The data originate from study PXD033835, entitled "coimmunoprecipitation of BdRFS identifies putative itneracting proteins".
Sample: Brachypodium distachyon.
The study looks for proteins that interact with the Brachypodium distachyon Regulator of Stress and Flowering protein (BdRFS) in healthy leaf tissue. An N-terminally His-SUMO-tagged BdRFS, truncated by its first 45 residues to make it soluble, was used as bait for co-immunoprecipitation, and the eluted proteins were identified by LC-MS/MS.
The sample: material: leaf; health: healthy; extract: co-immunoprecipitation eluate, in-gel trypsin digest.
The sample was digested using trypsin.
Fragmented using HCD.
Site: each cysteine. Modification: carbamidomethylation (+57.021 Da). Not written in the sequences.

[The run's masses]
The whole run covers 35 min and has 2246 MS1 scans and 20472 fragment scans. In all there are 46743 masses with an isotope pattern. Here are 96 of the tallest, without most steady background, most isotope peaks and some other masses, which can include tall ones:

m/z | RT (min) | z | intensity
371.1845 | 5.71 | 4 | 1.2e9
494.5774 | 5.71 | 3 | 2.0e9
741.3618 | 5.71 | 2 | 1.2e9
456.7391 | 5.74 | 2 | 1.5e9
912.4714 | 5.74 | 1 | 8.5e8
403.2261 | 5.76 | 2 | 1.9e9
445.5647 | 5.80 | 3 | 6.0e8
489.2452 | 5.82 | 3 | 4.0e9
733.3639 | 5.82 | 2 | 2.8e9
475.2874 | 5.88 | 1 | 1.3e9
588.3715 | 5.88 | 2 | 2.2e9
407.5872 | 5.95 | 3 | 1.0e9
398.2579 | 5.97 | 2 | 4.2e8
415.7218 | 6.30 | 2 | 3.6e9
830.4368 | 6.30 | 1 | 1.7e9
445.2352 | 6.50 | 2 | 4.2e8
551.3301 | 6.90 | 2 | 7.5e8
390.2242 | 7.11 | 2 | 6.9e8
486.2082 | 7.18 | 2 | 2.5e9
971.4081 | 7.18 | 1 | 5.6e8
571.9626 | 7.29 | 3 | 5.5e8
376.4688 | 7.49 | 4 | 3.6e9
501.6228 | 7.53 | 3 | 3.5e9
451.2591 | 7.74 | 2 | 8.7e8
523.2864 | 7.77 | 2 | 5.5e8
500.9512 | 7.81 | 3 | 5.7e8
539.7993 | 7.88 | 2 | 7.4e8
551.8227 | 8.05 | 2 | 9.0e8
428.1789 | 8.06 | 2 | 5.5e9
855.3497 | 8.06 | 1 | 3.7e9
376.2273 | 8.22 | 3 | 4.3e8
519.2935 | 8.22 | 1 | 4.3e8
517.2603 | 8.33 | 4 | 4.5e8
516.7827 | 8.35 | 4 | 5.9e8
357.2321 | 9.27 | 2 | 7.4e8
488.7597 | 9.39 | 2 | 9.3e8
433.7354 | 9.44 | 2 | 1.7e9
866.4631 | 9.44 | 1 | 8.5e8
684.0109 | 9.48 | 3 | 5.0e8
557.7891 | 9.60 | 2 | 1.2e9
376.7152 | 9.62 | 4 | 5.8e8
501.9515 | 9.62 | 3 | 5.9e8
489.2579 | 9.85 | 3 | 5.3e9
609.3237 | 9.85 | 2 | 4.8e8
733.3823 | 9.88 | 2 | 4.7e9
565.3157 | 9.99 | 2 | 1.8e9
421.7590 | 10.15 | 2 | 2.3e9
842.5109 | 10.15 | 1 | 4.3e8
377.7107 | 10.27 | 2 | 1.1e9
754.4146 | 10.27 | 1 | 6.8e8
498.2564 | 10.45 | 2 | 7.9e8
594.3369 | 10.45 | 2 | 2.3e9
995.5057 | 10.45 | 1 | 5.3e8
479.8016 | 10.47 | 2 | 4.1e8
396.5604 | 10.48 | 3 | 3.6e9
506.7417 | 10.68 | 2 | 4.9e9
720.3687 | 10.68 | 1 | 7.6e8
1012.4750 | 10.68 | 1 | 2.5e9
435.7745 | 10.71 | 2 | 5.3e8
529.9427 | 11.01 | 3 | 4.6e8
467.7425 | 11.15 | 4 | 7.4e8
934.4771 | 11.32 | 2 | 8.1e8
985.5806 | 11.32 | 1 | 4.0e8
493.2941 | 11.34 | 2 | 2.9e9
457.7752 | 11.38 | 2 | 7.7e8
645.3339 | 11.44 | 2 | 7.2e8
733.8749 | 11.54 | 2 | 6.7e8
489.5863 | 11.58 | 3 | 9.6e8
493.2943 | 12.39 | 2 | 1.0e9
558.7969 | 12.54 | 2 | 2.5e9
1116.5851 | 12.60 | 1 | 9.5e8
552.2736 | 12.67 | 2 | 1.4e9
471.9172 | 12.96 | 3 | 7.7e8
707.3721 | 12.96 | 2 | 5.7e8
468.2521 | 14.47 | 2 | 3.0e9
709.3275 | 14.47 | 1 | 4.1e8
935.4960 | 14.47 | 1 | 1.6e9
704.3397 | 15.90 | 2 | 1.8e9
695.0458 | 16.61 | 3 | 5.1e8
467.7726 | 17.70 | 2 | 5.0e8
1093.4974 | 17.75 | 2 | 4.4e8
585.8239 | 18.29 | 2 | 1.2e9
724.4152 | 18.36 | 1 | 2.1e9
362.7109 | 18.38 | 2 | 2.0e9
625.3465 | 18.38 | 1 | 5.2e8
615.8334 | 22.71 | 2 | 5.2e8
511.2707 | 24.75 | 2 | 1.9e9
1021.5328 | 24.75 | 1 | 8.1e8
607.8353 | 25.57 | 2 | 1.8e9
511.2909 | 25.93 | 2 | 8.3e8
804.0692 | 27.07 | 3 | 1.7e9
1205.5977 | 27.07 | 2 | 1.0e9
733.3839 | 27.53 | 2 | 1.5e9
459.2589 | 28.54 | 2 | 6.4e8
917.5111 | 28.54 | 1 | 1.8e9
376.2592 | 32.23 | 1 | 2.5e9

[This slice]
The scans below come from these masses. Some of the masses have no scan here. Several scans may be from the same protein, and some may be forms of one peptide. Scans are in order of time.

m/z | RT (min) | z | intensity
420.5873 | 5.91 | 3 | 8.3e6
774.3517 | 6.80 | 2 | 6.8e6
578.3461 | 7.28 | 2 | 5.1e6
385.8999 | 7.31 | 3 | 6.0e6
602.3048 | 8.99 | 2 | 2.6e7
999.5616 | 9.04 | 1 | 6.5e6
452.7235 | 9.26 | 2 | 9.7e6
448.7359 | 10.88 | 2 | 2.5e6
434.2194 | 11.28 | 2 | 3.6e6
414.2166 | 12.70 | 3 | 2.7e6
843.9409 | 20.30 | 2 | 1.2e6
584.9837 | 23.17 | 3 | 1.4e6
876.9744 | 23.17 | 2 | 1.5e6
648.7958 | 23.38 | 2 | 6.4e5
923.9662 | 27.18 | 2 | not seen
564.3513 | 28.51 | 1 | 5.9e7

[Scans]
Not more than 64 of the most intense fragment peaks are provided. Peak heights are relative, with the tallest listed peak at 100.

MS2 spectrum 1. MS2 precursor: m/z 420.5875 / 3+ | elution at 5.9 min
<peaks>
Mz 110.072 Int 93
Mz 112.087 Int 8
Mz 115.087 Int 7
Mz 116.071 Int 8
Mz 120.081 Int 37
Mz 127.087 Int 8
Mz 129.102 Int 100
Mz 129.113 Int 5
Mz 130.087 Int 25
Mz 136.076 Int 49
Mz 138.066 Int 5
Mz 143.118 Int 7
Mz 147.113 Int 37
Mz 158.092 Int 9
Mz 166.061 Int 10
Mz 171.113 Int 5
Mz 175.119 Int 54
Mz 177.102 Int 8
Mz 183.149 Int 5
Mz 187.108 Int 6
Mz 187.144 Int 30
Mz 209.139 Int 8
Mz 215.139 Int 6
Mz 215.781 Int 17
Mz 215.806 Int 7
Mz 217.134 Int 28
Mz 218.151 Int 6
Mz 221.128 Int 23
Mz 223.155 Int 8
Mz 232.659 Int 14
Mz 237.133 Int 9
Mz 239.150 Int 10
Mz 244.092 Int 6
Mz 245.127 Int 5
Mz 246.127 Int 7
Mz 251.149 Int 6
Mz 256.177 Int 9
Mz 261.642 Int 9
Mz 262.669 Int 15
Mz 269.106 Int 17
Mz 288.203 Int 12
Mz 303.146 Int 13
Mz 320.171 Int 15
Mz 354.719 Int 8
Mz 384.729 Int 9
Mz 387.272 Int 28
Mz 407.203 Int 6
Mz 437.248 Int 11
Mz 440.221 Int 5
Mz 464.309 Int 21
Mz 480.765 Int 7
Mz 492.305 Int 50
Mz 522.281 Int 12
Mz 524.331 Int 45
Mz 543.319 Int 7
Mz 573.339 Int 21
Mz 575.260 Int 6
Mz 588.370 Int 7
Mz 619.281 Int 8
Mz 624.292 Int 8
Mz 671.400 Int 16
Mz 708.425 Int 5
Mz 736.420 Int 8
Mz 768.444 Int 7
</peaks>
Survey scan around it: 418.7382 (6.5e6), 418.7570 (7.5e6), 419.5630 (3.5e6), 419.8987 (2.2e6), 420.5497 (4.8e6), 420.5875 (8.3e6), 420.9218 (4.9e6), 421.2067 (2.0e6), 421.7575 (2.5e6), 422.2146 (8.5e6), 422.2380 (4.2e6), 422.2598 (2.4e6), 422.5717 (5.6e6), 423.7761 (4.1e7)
Ions assigned: 175.119 (y1 +R) | 288.203 (y2 +L) | 387.272 (y3 +V) | 524.331 (y4 +H) | 262.669 (y4²⁺) | 671.400 (y5 +F) | 768.444 (y6 +P) | 384.729 (y6²⁺) | 256.177 (b2 +VR) | 492.305 (b4 +VH) | 736.420 (b6 +PF) | 437.248 (b7²⁺ +H) | 543.319 (b9²⁺ +VL) | 158.092 (y1-NH3) | 239.150 (b2-NH3) | 120.081 (b2-NH3²⁺) | 464.309 (a4) | 110.072 (Imm-H) | 112.087 (Imm-R-NH3) | 129.113 (Imm-R)
Best candidate: VRVHPFHVLR
P(correct): 99%

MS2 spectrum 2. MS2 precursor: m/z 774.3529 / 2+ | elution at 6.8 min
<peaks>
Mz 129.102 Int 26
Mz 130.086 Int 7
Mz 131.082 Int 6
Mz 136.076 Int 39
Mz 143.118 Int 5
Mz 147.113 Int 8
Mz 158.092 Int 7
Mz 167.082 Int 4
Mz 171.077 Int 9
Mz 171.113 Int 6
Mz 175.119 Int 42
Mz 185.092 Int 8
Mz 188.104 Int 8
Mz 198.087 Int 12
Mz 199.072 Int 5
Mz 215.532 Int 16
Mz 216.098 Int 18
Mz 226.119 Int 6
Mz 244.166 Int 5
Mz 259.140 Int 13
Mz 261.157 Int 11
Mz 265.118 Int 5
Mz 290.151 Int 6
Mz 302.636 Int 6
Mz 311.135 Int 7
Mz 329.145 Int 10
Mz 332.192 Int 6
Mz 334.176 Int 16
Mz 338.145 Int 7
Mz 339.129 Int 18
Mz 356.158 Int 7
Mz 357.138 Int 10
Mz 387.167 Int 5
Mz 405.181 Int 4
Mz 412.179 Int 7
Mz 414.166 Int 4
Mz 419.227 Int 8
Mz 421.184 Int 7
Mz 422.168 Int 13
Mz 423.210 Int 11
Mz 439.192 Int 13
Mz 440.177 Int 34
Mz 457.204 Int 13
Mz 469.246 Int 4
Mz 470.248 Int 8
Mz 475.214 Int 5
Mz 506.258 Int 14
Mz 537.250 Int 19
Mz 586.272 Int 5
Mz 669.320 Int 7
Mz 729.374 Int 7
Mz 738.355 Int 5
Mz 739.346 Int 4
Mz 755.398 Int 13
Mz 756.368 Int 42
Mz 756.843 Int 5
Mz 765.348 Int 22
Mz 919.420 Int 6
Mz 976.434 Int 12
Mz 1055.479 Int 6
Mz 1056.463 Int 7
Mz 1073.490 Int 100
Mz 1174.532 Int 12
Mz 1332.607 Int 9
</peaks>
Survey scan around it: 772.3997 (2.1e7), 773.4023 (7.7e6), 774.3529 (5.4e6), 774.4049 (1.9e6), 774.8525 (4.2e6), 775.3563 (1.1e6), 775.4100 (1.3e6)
Ions assigned: 147.113 (y1 +K) | 261.157 (y2 +N) | 332.192 (y3 +A) | 419.227 (y4 +S) | 506.258 (y5 +S) | 669.320 (y6 +Y) | 919.420 (y8 +YS) | 976.434 (y9 +G) | 1073.490 (y10 +P) | 537.250 (y10²⁺) | 1174.532 (y11 +T) | 1332.607 (y13 +GT) | 216.098 (b2 +QS) | 475.214 (b5 +GTT) | 129.102 (y1-H2O) | 130.086 (y1-NH3) | 1055.479 (y10-H2O) | 1056.463 (y10-NH3) | 198.087 (b2-H2O) | 199.072 (b2-NH3) | 356.158 (b4-H2O) | 357.138 (b4-NH3) | 457.204 (b5-H2O) | 188.104 (a2) | 765.348 (precursor-H2O²⁺) | 414.166 (YSY internal) | 136.076 (Imm-Y)
Best candidate: QSGTTPGYSYSSANK
P(correct): 99%

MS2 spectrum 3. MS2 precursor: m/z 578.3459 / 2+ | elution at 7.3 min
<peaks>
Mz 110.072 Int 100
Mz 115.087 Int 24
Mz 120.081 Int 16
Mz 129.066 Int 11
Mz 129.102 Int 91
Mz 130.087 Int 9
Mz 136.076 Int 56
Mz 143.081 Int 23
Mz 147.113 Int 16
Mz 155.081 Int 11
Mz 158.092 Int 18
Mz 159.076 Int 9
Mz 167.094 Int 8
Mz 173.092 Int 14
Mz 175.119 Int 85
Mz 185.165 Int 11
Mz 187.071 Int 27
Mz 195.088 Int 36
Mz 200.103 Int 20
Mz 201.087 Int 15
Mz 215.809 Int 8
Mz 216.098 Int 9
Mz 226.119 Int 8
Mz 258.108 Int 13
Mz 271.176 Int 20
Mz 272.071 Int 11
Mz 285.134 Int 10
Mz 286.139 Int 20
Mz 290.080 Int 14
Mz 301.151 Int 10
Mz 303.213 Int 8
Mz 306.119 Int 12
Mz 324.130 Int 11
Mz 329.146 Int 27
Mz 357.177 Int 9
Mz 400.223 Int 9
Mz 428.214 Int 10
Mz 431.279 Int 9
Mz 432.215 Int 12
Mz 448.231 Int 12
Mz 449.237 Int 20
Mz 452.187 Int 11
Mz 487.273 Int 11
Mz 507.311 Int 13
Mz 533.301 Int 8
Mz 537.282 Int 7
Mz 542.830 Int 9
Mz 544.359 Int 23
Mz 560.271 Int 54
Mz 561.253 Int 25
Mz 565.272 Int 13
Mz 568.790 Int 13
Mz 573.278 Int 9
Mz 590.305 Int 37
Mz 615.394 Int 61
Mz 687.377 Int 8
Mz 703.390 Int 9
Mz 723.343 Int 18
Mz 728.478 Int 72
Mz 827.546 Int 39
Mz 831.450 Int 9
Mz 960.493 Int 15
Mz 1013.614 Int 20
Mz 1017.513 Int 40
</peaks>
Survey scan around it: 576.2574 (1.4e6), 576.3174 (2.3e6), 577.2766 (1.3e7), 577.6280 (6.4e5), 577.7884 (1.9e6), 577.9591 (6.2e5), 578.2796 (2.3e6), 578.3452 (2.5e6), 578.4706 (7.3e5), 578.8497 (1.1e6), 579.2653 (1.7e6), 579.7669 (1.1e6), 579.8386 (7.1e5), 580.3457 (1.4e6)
Ions assigned: 175.119 (y1 +R) | 303.213 (y2 +K) | 544.359 (y4 +LQ) | 615.394 (y5 +A) | 728.478 (y6 +L) | 827.546 (y7 +V) | 1013.614 (y9 +GE) | 507.311 (y9²⁺) | 542.830 (y10²⁺ +A) | 143.081 (b2 +AA) | 200.103 (b3 +G) | 329.146 (b4 +E) | 428.214 (b5 +V) | 158.092 (y1-NH3) | 115.087 (a2) | 301.151 (a4) | 400.223 (a5) | 258.108 (AGE internal) | 286.139 (GEV internal) | 357.177 (AGEV internal)
Best candidate: AAGEVLALQKR
P(correct): 99%

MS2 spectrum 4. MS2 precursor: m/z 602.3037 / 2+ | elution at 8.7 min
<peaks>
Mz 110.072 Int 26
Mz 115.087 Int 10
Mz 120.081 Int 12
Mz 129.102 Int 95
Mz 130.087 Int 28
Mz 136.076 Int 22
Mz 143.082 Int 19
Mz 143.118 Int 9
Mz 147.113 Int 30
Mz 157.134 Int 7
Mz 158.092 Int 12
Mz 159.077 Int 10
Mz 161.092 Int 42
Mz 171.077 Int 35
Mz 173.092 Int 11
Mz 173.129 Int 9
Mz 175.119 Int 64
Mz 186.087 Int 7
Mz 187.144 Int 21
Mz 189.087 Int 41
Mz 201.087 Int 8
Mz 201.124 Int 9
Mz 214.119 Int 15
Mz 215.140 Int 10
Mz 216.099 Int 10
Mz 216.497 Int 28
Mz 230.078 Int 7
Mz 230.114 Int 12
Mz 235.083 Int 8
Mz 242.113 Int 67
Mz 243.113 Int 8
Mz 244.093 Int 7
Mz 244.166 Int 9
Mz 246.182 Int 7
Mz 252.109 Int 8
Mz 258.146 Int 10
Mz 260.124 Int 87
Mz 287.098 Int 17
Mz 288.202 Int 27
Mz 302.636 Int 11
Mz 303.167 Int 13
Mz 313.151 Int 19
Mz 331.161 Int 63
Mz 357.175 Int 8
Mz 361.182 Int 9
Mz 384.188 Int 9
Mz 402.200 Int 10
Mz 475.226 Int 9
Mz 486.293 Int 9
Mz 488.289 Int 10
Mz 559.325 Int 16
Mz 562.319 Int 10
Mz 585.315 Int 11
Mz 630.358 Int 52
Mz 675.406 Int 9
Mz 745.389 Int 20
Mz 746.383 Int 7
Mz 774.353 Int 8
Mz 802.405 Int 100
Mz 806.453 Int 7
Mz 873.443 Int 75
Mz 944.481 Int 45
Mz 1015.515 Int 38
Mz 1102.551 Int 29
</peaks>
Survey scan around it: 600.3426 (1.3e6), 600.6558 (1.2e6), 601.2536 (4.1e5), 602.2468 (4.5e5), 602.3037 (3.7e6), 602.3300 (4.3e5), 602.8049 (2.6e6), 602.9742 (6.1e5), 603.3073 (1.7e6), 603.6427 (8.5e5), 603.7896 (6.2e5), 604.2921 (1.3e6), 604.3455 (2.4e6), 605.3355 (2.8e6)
Ions assigned: none made
Best candidate: unidentified

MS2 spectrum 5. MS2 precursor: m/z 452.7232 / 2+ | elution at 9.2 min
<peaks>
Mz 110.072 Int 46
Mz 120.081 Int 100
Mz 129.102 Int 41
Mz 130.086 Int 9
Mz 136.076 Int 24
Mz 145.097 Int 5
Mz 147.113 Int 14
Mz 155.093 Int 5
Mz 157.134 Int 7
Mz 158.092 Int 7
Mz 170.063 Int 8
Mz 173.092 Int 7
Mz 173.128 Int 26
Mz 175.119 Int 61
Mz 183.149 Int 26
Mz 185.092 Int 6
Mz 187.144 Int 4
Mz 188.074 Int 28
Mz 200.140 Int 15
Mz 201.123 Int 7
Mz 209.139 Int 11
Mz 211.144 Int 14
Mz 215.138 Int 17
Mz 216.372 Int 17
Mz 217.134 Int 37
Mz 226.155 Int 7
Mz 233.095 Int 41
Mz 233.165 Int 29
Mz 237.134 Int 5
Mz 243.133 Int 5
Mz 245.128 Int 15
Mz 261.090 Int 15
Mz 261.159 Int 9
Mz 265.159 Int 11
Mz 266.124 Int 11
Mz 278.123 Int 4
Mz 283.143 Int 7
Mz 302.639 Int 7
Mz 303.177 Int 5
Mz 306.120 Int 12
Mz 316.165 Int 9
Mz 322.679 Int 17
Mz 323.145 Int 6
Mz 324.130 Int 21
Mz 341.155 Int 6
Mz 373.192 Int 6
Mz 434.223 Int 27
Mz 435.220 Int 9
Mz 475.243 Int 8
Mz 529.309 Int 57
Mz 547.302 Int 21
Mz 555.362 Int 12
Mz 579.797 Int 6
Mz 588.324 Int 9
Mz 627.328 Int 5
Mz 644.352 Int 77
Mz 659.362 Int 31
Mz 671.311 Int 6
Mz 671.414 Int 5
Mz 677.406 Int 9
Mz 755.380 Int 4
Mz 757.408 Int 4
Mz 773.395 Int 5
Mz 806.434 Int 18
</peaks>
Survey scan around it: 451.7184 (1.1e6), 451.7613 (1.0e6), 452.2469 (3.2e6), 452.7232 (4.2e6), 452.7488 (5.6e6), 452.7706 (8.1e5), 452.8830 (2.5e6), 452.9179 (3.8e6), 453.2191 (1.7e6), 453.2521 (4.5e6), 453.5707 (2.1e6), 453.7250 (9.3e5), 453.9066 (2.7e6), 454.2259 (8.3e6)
Ions assigned: 175.119 (y1 +R) | 303.177 (y2 +Q) | 434.223 (y3 +M) | 547.302 (y4 +L) | 644.352 (y5 +P) | 322.679 (y5²⁺) | 773.395 (y6 +E) | 261.090 (b2 +ME) | 158.092 (y1-NH3) | 627.328 (y5-NH3) | 755.380 (y6-H2O) | 233.095 (a2) | 373.192 (LMQ internal)
Best candidate: MEPLMQR
P(correct): 98%

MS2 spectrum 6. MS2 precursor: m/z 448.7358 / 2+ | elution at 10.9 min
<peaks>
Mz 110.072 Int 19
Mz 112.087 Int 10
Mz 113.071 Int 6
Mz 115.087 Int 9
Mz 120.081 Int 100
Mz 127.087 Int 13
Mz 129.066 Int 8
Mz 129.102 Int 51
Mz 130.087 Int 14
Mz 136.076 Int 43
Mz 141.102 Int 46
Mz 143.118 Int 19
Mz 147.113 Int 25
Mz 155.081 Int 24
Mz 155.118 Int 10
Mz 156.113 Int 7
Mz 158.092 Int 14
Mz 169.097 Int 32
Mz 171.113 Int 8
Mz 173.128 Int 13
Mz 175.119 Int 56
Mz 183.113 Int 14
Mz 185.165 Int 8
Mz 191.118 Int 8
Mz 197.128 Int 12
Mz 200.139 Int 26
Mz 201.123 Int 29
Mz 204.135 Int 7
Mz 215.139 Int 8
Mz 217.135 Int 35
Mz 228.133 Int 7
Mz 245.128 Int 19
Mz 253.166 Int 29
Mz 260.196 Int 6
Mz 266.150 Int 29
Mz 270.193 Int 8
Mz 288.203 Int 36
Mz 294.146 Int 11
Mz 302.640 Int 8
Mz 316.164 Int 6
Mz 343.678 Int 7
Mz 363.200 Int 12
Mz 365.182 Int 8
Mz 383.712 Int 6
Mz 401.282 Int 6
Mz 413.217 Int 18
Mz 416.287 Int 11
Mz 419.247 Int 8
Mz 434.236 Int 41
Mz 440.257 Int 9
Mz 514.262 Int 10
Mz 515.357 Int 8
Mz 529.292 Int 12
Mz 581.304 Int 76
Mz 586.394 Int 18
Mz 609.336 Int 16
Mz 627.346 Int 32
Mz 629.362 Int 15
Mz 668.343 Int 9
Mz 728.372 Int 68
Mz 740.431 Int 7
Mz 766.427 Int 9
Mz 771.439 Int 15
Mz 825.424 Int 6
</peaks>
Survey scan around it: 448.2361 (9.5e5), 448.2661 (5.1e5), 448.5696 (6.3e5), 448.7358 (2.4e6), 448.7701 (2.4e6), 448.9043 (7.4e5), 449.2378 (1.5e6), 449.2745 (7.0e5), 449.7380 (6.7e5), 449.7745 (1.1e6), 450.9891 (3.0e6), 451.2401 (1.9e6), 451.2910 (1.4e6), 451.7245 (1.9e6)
Ions assigned: 175.119 (y1 +R) | 363.200 (y3 +ST) | 434.236 (y4 +A) | 581.304 (y5 +F) | 728.372 (y6 +F) | 825.424 (y7 +P) | 413.217 (y7²⁺) | 169.097 (b2 +AP) | 316.164 (b3 +F) | 158.092 (y1-NH3) | 141.102 (a2) | 112.087 (Imm-R-NH3) | 120.081 (Imm-F)
Best candidate: APFFASTR
P(correct): 99%

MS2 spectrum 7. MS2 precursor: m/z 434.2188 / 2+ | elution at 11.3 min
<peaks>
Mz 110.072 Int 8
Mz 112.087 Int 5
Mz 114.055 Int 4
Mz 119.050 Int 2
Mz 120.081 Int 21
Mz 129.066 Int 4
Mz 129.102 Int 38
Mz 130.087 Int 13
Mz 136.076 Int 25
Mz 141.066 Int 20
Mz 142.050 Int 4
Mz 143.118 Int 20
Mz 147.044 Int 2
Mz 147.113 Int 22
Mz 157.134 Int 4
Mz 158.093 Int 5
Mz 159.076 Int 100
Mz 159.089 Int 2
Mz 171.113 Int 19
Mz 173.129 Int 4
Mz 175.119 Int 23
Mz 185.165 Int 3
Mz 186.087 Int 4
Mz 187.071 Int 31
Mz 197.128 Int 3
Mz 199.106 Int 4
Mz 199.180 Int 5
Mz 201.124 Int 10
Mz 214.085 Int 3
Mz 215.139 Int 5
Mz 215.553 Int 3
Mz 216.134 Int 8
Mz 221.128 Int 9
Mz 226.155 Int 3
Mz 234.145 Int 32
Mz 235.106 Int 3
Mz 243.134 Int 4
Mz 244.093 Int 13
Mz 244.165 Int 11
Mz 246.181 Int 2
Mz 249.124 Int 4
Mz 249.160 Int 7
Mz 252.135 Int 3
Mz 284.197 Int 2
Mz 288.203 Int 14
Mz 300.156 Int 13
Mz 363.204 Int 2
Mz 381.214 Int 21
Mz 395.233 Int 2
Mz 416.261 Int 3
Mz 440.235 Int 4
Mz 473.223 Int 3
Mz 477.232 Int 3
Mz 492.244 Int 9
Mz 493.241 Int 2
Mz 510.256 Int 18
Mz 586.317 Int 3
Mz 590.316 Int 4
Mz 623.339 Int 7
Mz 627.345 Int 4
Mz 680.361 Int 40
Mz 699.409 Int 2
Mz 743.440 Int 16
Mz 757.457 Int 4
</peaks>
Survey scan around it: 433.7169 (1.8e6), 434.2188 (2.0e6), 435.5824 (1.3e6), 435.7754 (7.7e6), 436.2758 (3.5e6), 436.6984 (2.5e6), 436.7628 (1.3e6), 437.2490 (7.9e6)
Ions assigned: 147.113 (y1 +K) | 234.145 (y2 +S) | 381.214 (y3 +F) | 510.256 (y4 +E) | 623.339 (y5 +L) | 680.361 (y6 +G) | 187.071 (b2 +DA) | 244.093 (b3 +G) | 129.102 (y1-H2O) | 130.087 (y1-NH3) | 216.134 (y2-H2O) | 363.204 (y3-H2O) | 492.244 (y4-H2O) | 159.076 (a2) | 129.066 (AG internal) | 143.118 (GL-CO internal) | 171.113 (GL internal) | 215.139 (LE-CO internal) | 235.106 (FS internal) | 243.134 (LE internal) | 300.156 (GLE internal) | 477.232 (LEFS internal) | 120.081 (Imm-F)
Best candidate: DAGLEFSK picked at isotope +1
P(correct): 99%

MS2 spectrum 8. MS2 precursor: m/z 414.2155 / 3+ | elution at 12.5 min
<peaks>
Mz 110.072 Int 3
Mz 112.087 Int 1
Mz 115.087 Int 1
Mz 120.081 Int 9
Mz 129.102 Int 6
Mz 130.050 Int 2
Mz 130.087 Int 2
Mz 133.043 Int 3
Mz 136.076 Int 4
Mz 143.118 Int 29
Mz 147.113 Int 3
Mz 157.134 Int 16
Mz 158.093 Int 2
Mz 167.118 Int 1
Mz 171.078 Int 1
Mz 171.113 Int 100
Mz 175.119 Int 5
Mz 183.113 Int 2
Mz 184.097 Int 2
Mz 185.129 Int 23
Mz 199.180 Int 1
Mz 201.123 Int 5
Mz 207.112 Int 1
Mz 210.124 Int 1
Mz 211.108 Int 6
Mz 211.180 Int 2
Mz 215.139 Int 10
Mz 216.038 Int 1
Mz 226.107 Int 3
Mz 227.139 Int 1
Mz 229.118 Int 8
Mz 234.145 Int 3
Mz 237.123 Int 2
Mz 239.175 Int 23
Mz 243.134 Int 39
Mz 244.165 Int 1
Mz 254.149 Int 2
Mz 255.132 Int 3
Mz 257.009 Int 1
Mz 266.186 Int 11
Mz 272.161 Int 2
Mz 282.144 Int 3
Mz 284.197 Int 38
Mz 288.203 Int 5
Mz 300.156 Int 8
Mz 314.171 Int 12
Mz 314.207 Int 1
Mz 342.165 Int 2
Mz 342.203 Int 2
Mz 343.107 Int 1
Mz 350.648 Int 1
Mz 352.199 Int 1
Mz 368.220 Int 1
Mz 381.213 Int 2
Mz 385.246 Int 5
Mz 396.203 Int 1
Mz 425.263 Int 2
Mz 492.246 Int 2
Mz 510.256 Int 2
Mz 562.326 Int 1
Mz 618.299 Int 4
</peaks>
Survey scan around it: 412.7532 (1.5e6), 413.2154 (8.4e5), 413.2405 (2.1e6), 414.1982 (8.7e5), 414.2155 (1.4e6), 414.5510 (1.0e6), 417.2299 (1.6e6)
Ions assigned: 147.113 (y1 +K) | 234.145 (y2 +S) | 381.213 (y3 +F) | 510.256 (y4 +E) | 618.299 (b6) | 129.102 (y1-H2O) | 130.087 (y1-NH3) | 492.246 (y4-H2O) | 112.087 (Imm-R-NH3) | 120.081 (Imm-F)
Best candidate: AFRDAGLEFSK
P(correct): 90%

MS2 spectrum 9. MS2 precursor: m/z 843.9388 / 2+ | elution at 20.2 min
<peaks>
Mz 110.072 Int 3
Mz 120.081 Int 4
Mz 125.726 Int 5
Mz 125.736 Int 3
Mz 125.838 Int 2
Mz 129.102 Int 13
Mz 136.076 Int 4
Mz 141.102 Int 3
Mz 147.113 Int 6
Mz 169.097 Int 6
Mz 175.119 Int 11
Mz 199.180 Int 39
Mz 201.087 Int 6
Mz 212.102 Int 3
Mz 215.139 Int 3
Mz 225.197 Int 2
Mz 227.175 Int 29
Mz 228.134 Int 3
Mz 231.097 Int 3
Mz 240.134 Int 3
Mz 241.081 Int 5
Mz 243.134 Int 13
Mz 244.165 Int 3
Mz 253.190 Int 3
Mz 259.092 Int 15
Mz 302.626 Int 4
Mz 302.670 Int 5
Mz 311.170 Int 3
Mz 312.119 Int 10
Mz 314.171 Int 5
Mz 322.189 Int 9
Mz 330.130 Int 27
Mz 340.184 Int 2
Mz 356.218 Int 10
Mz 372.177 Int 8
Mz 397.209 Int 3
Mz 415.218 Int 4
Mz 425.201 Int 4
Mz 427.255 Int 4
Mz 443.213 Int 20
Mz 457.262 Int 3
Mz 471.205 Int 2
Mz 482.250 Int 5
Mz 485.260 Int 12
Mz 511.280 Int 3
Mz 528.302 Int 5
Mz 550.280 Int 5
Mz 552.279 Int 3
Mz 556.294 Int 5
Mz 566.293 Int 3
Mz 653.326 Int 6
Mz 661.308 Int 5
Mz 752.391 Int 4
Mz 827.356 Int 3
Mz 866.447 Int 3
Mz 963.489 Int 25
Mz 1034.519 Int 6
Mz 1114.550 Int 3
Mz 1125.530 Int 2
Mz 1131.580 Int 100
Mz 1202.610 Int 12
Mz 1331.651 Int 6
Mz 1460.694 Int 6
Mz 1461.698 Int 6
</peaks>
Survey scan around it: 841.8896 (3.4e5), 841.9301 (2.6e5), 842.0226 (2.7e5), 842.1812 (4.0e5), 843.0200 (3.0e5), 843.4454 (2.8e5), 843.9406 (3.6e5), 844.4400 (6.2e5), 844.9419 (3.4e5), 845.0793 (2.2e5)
Ions assigned: 175.119 (y1 +R) | 322.189 (y2 +F) | 552.279 (y4 +TE) | 653.326 (y5 +T) | 752.391 (y6 +V) | 866.447 (y7 +N) | 963.489 (y8 +P) | 482.250 (y8²⁺) | 1034.519 (y9 +A) | 1131.580 (y10 +P) | 566.293 (y10²⁺) | 1202.610 (y11 +A) | 1331.651 (y12 +E) | 1460.694 (y13 +E) | 227.175 (b2 +II) | 356.218 (b3 +E) | 485.260 (b4 +E) | 556.294 (b5 +A) | 425.201 (y7-NH3²⁺) | 1114.550 (y10-NH3) | 199.180 (a2) | 528.302 (a5) | 141.102 (AP-CO internal) | 169.097 (AP internal) | 201.087 (EA internal) | 212.102 (PN internal) | 215.139 (IE-CO internal) | 231.097 (TE internal) | 240.134 (APA internal) | 241.081 (EE-H2O internal) | 243.134 (IE internal) | 259.092 (EE internal) | 311.170 (PNV internal) | 312.119 (EEA-H2O internal) | 330.130 (EEA internal) | 372.177 (IEE internal) | 443.213 (IEEA internal) | 120.081 (Imm-F) | 1461.698 (y13 isotope)
Best candidate: IIEEAPAPNVTTEFR
P(correct): 99%

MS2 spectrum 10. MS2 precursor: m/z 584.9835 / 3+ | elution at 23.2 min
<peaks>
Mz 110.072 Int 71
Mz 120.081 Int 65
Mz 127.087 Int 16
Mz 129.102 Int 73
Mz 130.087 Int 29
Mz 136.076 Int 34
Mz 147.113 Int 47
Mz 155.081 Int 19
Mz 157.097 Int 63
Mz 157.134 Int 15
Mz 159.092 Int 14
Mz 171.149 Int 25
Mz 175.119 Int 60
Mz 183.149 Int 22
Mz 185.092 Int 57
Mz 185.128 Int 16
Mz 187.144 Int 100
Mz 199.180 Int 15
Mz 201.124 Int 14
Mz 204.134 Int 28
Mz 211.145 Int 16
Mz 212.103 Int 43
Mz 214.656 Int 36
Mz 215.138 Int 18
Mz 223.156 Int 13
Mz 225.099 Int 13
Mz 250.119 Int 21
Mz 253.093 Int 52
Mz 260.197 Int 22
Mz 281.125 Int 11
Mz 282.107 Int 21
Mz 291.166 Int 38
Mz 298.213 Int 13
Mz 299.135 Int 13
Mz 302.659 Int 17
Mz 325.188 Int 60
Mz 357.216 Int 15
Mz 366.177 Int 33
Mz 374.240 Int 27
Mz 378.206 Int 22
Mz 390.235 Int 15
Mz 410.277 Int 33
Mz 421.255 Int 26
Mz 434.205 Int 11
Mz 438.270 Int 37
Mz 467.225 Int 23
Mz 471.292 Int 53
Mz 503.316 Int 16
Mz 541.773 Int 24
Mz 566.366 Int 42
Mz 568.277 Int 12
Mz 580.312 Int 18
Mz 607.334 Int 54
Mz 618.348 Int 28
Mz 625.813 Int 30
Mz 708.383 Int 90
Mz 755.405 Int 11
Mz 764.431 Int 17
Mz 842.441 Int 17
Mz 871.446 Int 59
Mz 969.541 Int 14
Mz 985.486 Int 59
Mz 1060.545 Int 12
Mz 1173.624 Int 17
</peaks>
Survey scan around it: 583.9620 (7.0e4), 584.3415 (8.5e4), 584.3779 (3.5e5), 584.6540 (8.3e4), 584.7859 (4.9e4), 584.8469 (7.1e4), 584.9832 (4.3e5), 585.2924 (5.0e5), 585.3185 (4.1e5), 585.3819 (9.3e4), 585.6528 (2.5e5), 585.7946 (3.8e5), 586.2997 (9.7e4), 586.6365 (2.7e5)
Ions assigned: 147.113 (y1 +K) | 204.134 (y2 +G) | 291.166 (y3 +S) | 390.235 (y4 +V) | 503.316 (y5 +I) | 618.348 (y6 +D) | 755.405 (y7 +H) | 378.206 (y7²⁺) | 842.441 (y8 +S) | 1060.545 (y10 +AF) | 1173.624 (y11 +L) | 215.138 (b2 +TL) | 467.225 (b4 +DH) | 580.312 (b5 +I) | 764.431 (b7 +LA) | 625.813 (b11²⁺) | 129.102 (y1-H2O) | 130.087 (y1-NH3) | 187.144 (a2) | 298.213 (ILA internal) | 357.216 (IVSG internal) | 366.177 (LDH internal) | 110.072 (Imm-H) | 120.081 (Imm-F)
Best candidate: TLDHILAFSHDIVSGK
P(correct): 99%

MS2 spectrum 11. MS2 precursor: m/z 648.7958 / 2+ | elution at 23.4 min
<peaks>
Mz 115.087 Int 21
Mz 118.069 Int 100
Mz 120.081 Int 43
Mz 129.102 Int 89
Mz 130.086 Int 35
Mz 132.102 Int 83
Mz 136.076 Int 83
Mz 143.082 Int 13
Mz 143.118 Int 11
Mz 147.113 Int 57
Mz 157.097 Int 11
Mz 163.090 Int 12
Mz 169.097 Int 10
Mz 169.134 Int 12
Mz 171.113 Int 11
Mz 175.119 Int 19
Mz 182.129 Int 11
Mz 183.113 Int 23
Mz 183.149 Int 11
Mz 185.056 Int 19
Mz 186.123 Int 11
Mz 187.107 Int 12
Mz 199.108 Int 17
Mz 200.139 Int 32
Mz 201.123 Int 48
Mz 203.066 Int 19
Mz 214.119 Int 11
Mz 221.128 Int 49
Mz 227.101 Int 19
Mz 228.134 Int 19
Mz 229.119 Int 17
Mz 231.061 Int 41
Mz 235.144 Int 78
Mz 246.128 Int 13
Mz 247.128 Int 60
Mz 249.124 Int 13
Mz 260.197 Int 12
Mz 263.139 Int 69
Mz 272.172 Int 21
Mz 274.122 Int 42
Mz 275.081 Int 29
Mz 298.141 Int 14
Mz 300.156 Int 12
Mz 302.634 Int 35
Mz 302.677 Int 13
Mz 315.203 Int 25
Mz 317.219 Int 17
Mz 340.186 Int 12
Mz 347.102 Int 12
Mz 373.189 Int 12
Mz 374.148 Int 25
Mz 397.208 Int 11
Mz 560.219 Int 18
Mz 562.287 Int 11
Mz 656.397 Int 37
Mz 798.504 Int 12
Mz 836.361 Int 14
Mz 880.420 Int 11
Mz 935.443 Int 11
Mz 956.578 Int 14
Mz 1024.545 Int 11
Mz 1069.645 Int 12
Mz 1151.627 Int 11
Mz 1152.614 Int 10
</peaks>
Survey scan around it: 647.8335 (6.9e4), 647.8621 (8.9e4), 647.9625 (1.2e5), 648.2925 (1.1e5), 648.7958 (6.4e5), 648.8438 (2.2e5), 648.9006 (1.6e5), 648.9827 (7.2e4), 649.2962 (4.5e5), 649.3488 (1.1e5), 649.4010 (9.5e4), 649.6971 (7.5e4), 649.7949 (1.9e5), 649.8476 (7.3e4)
Ions assigned: 132.102 (y1 +I) | 247.128 (y2 +D) | 263.139 (b2 +VY) | 562.287 (b5 +LGE) | 836.361 (b7 +CN) | 229.119 (y2-H2O) | 235.144 (a2) | 300.156 (LGE internal) | 347.102 (GEC internal) | 374.148 (CNV internal) | 136.076 (Imm-Y)
Best candidate: VYLGECNVDDI
P(correct): 99%

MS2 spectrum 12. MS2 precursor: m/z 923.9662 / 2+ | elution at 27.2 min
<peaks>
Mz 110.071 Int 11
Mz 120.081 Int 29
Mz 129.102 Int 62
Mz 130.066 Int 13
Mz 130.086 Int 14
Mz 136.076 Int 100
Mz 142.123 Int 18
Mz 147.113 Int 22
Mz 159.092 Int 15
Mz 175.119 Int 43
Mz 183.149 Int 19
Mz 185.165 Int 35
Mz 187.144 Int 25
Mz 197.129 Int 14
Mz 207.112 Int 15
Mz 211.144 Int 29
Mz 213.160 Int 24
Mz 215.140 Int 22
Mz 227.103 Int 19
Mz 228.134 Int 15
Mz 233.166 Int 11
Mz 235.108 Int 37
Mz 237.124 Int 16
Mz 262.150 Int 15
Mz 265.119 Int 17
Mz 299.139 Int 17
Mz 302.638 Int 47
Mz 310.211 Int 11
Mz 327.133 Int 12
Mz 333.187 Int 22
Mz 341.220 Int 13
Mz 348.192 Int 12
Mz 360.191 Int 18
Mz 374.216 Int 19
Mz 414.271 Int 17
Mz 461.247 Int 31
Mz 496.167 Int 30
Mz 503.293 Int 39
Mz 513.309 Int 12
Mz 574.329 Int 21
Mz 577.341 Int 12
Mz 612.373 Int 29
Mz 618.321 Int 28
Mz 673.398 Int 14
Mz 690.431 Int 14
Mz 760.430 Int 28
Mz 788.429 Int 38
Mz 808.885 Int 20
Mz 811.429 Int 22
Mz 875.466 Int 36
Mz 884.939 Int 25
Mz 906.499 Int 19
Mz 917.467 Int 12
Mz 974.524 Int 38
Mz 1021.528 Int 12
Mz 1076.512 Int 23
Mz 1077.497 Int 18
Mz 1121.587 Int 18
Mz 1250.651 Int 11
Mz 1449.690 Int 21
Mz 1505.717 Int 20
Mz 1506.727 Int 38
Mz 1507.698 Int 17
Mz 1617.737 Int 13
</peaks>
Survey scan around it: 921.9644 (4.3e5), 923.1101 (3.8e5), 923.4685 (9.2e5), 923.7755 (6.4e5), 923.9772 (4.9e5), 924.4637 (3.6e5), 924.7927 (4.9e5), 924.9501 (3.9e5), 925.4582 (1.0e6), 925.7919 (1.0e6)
Ions assigned: 175.119 (y1 +R) | 374.216 (y3 +AQ) | 461.247 (y4 +S) | 574.329 (y5 +L) | 673.398 (y6 +V) | 760.430 (y7 +S) | 875.466 (y8 +D) | 974.524 (y9 +V) | 1121.587 (y10 +F) | 1505.717 (y14) | 213.160 (b2 +IV) | 341.220 (b3 +Q) | 808.885 (y15-NH3²⁺) | 185.165 (a2) | 120.081 (Imm-F) | 1506.727 (y14 isotope)
Best candidate: IVQGPDDFVDSVLSAQR picked at isotope +1
P(correct): 50%
Alternatives: IVQ(deam)GPDDFVDSVLSAQR, 40%

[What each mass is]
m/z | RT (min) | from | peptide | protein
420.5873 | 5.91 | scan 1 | VRVHPFHVLR | Uncharacterized protein (I1HLE4)
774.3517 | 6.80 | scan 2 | QSGTTPGYSYSSANK | Cytochrome c domain-containing protein (I1HJA9)
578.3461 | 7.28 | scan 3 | AAGEVLALQKR | Glucose-6-phosphate isomerase (I1IQV5)
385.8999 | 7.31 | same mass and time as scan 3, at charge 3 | AAGEVLALQKR | Glucose-6-phosphate isomerase (I1IQV5)
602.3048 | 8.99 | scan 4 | not assigned | -
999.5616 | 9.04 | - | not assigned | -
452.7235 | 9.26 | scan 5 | MEPLMQR | Glucose-6-phosphate isomerase (I1IQV5)
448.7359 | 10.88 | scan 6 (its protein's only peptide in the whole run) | APFFASTR | Lecithin-cholesterol acyltransferase-like 1 (I1H7U6) (rests on one peptide)
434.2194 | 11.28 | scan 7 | DAGLEFSK picked at isotope +1 | Glucose-6-phosphate isomerase (I1IQV5)
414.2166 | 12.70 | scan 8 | AFRDAGLEFSK | Glucose-6-phosphate isomerase (I1IQV5)
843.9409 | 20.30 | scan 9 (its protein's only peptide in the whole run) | IIEEAPAPNVTTEFR | Methylcrotonoyl-CoA carboxylase subunit alpha, mitochondrial (I1IGN6) (rests on one peptide)
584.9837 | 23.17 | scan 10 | TLDHILAFSHDIVSGK | Glucose-6-phosphate isomerase (I1IQV5)
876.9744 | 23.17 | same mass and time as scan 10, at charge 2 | TLDHILAFSHDIVSGK | Glucose-6-phosphate isomerase (I1IQV5)
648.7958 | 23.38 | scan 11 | VYLGECNVDDI | Glucose-6-phosphate isomerase (I1IQV5)
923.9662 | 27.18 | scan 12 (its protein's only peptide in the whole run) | IVQGPDDFVDSVLSAQR picked at isotope +1 (uncertain) | Methylcrotonoyl-CoA carboxylase subunit alpha, mitochondrial (I1IGN6) (rests on one peptide)
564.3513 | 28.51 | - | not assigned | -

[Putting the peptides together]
- Scans 3, 5, 7, 8, 10 and 11: 6 peptides of Glucose-6-phosphate isomerase (LOC100828035, I1IQV5). These scans cover residues 119-125, 170-185, 276-286, 540-550 and 613-623 of its 623 residues.
- Scans 9 and 12: 2 peptides of Methylcrotonoyl-CoA carboxylase subunit alpha, mitochondrial (LOC100828042, I1IGN6). These scans cover residues 207-223 and 275-289 of its 737 residues.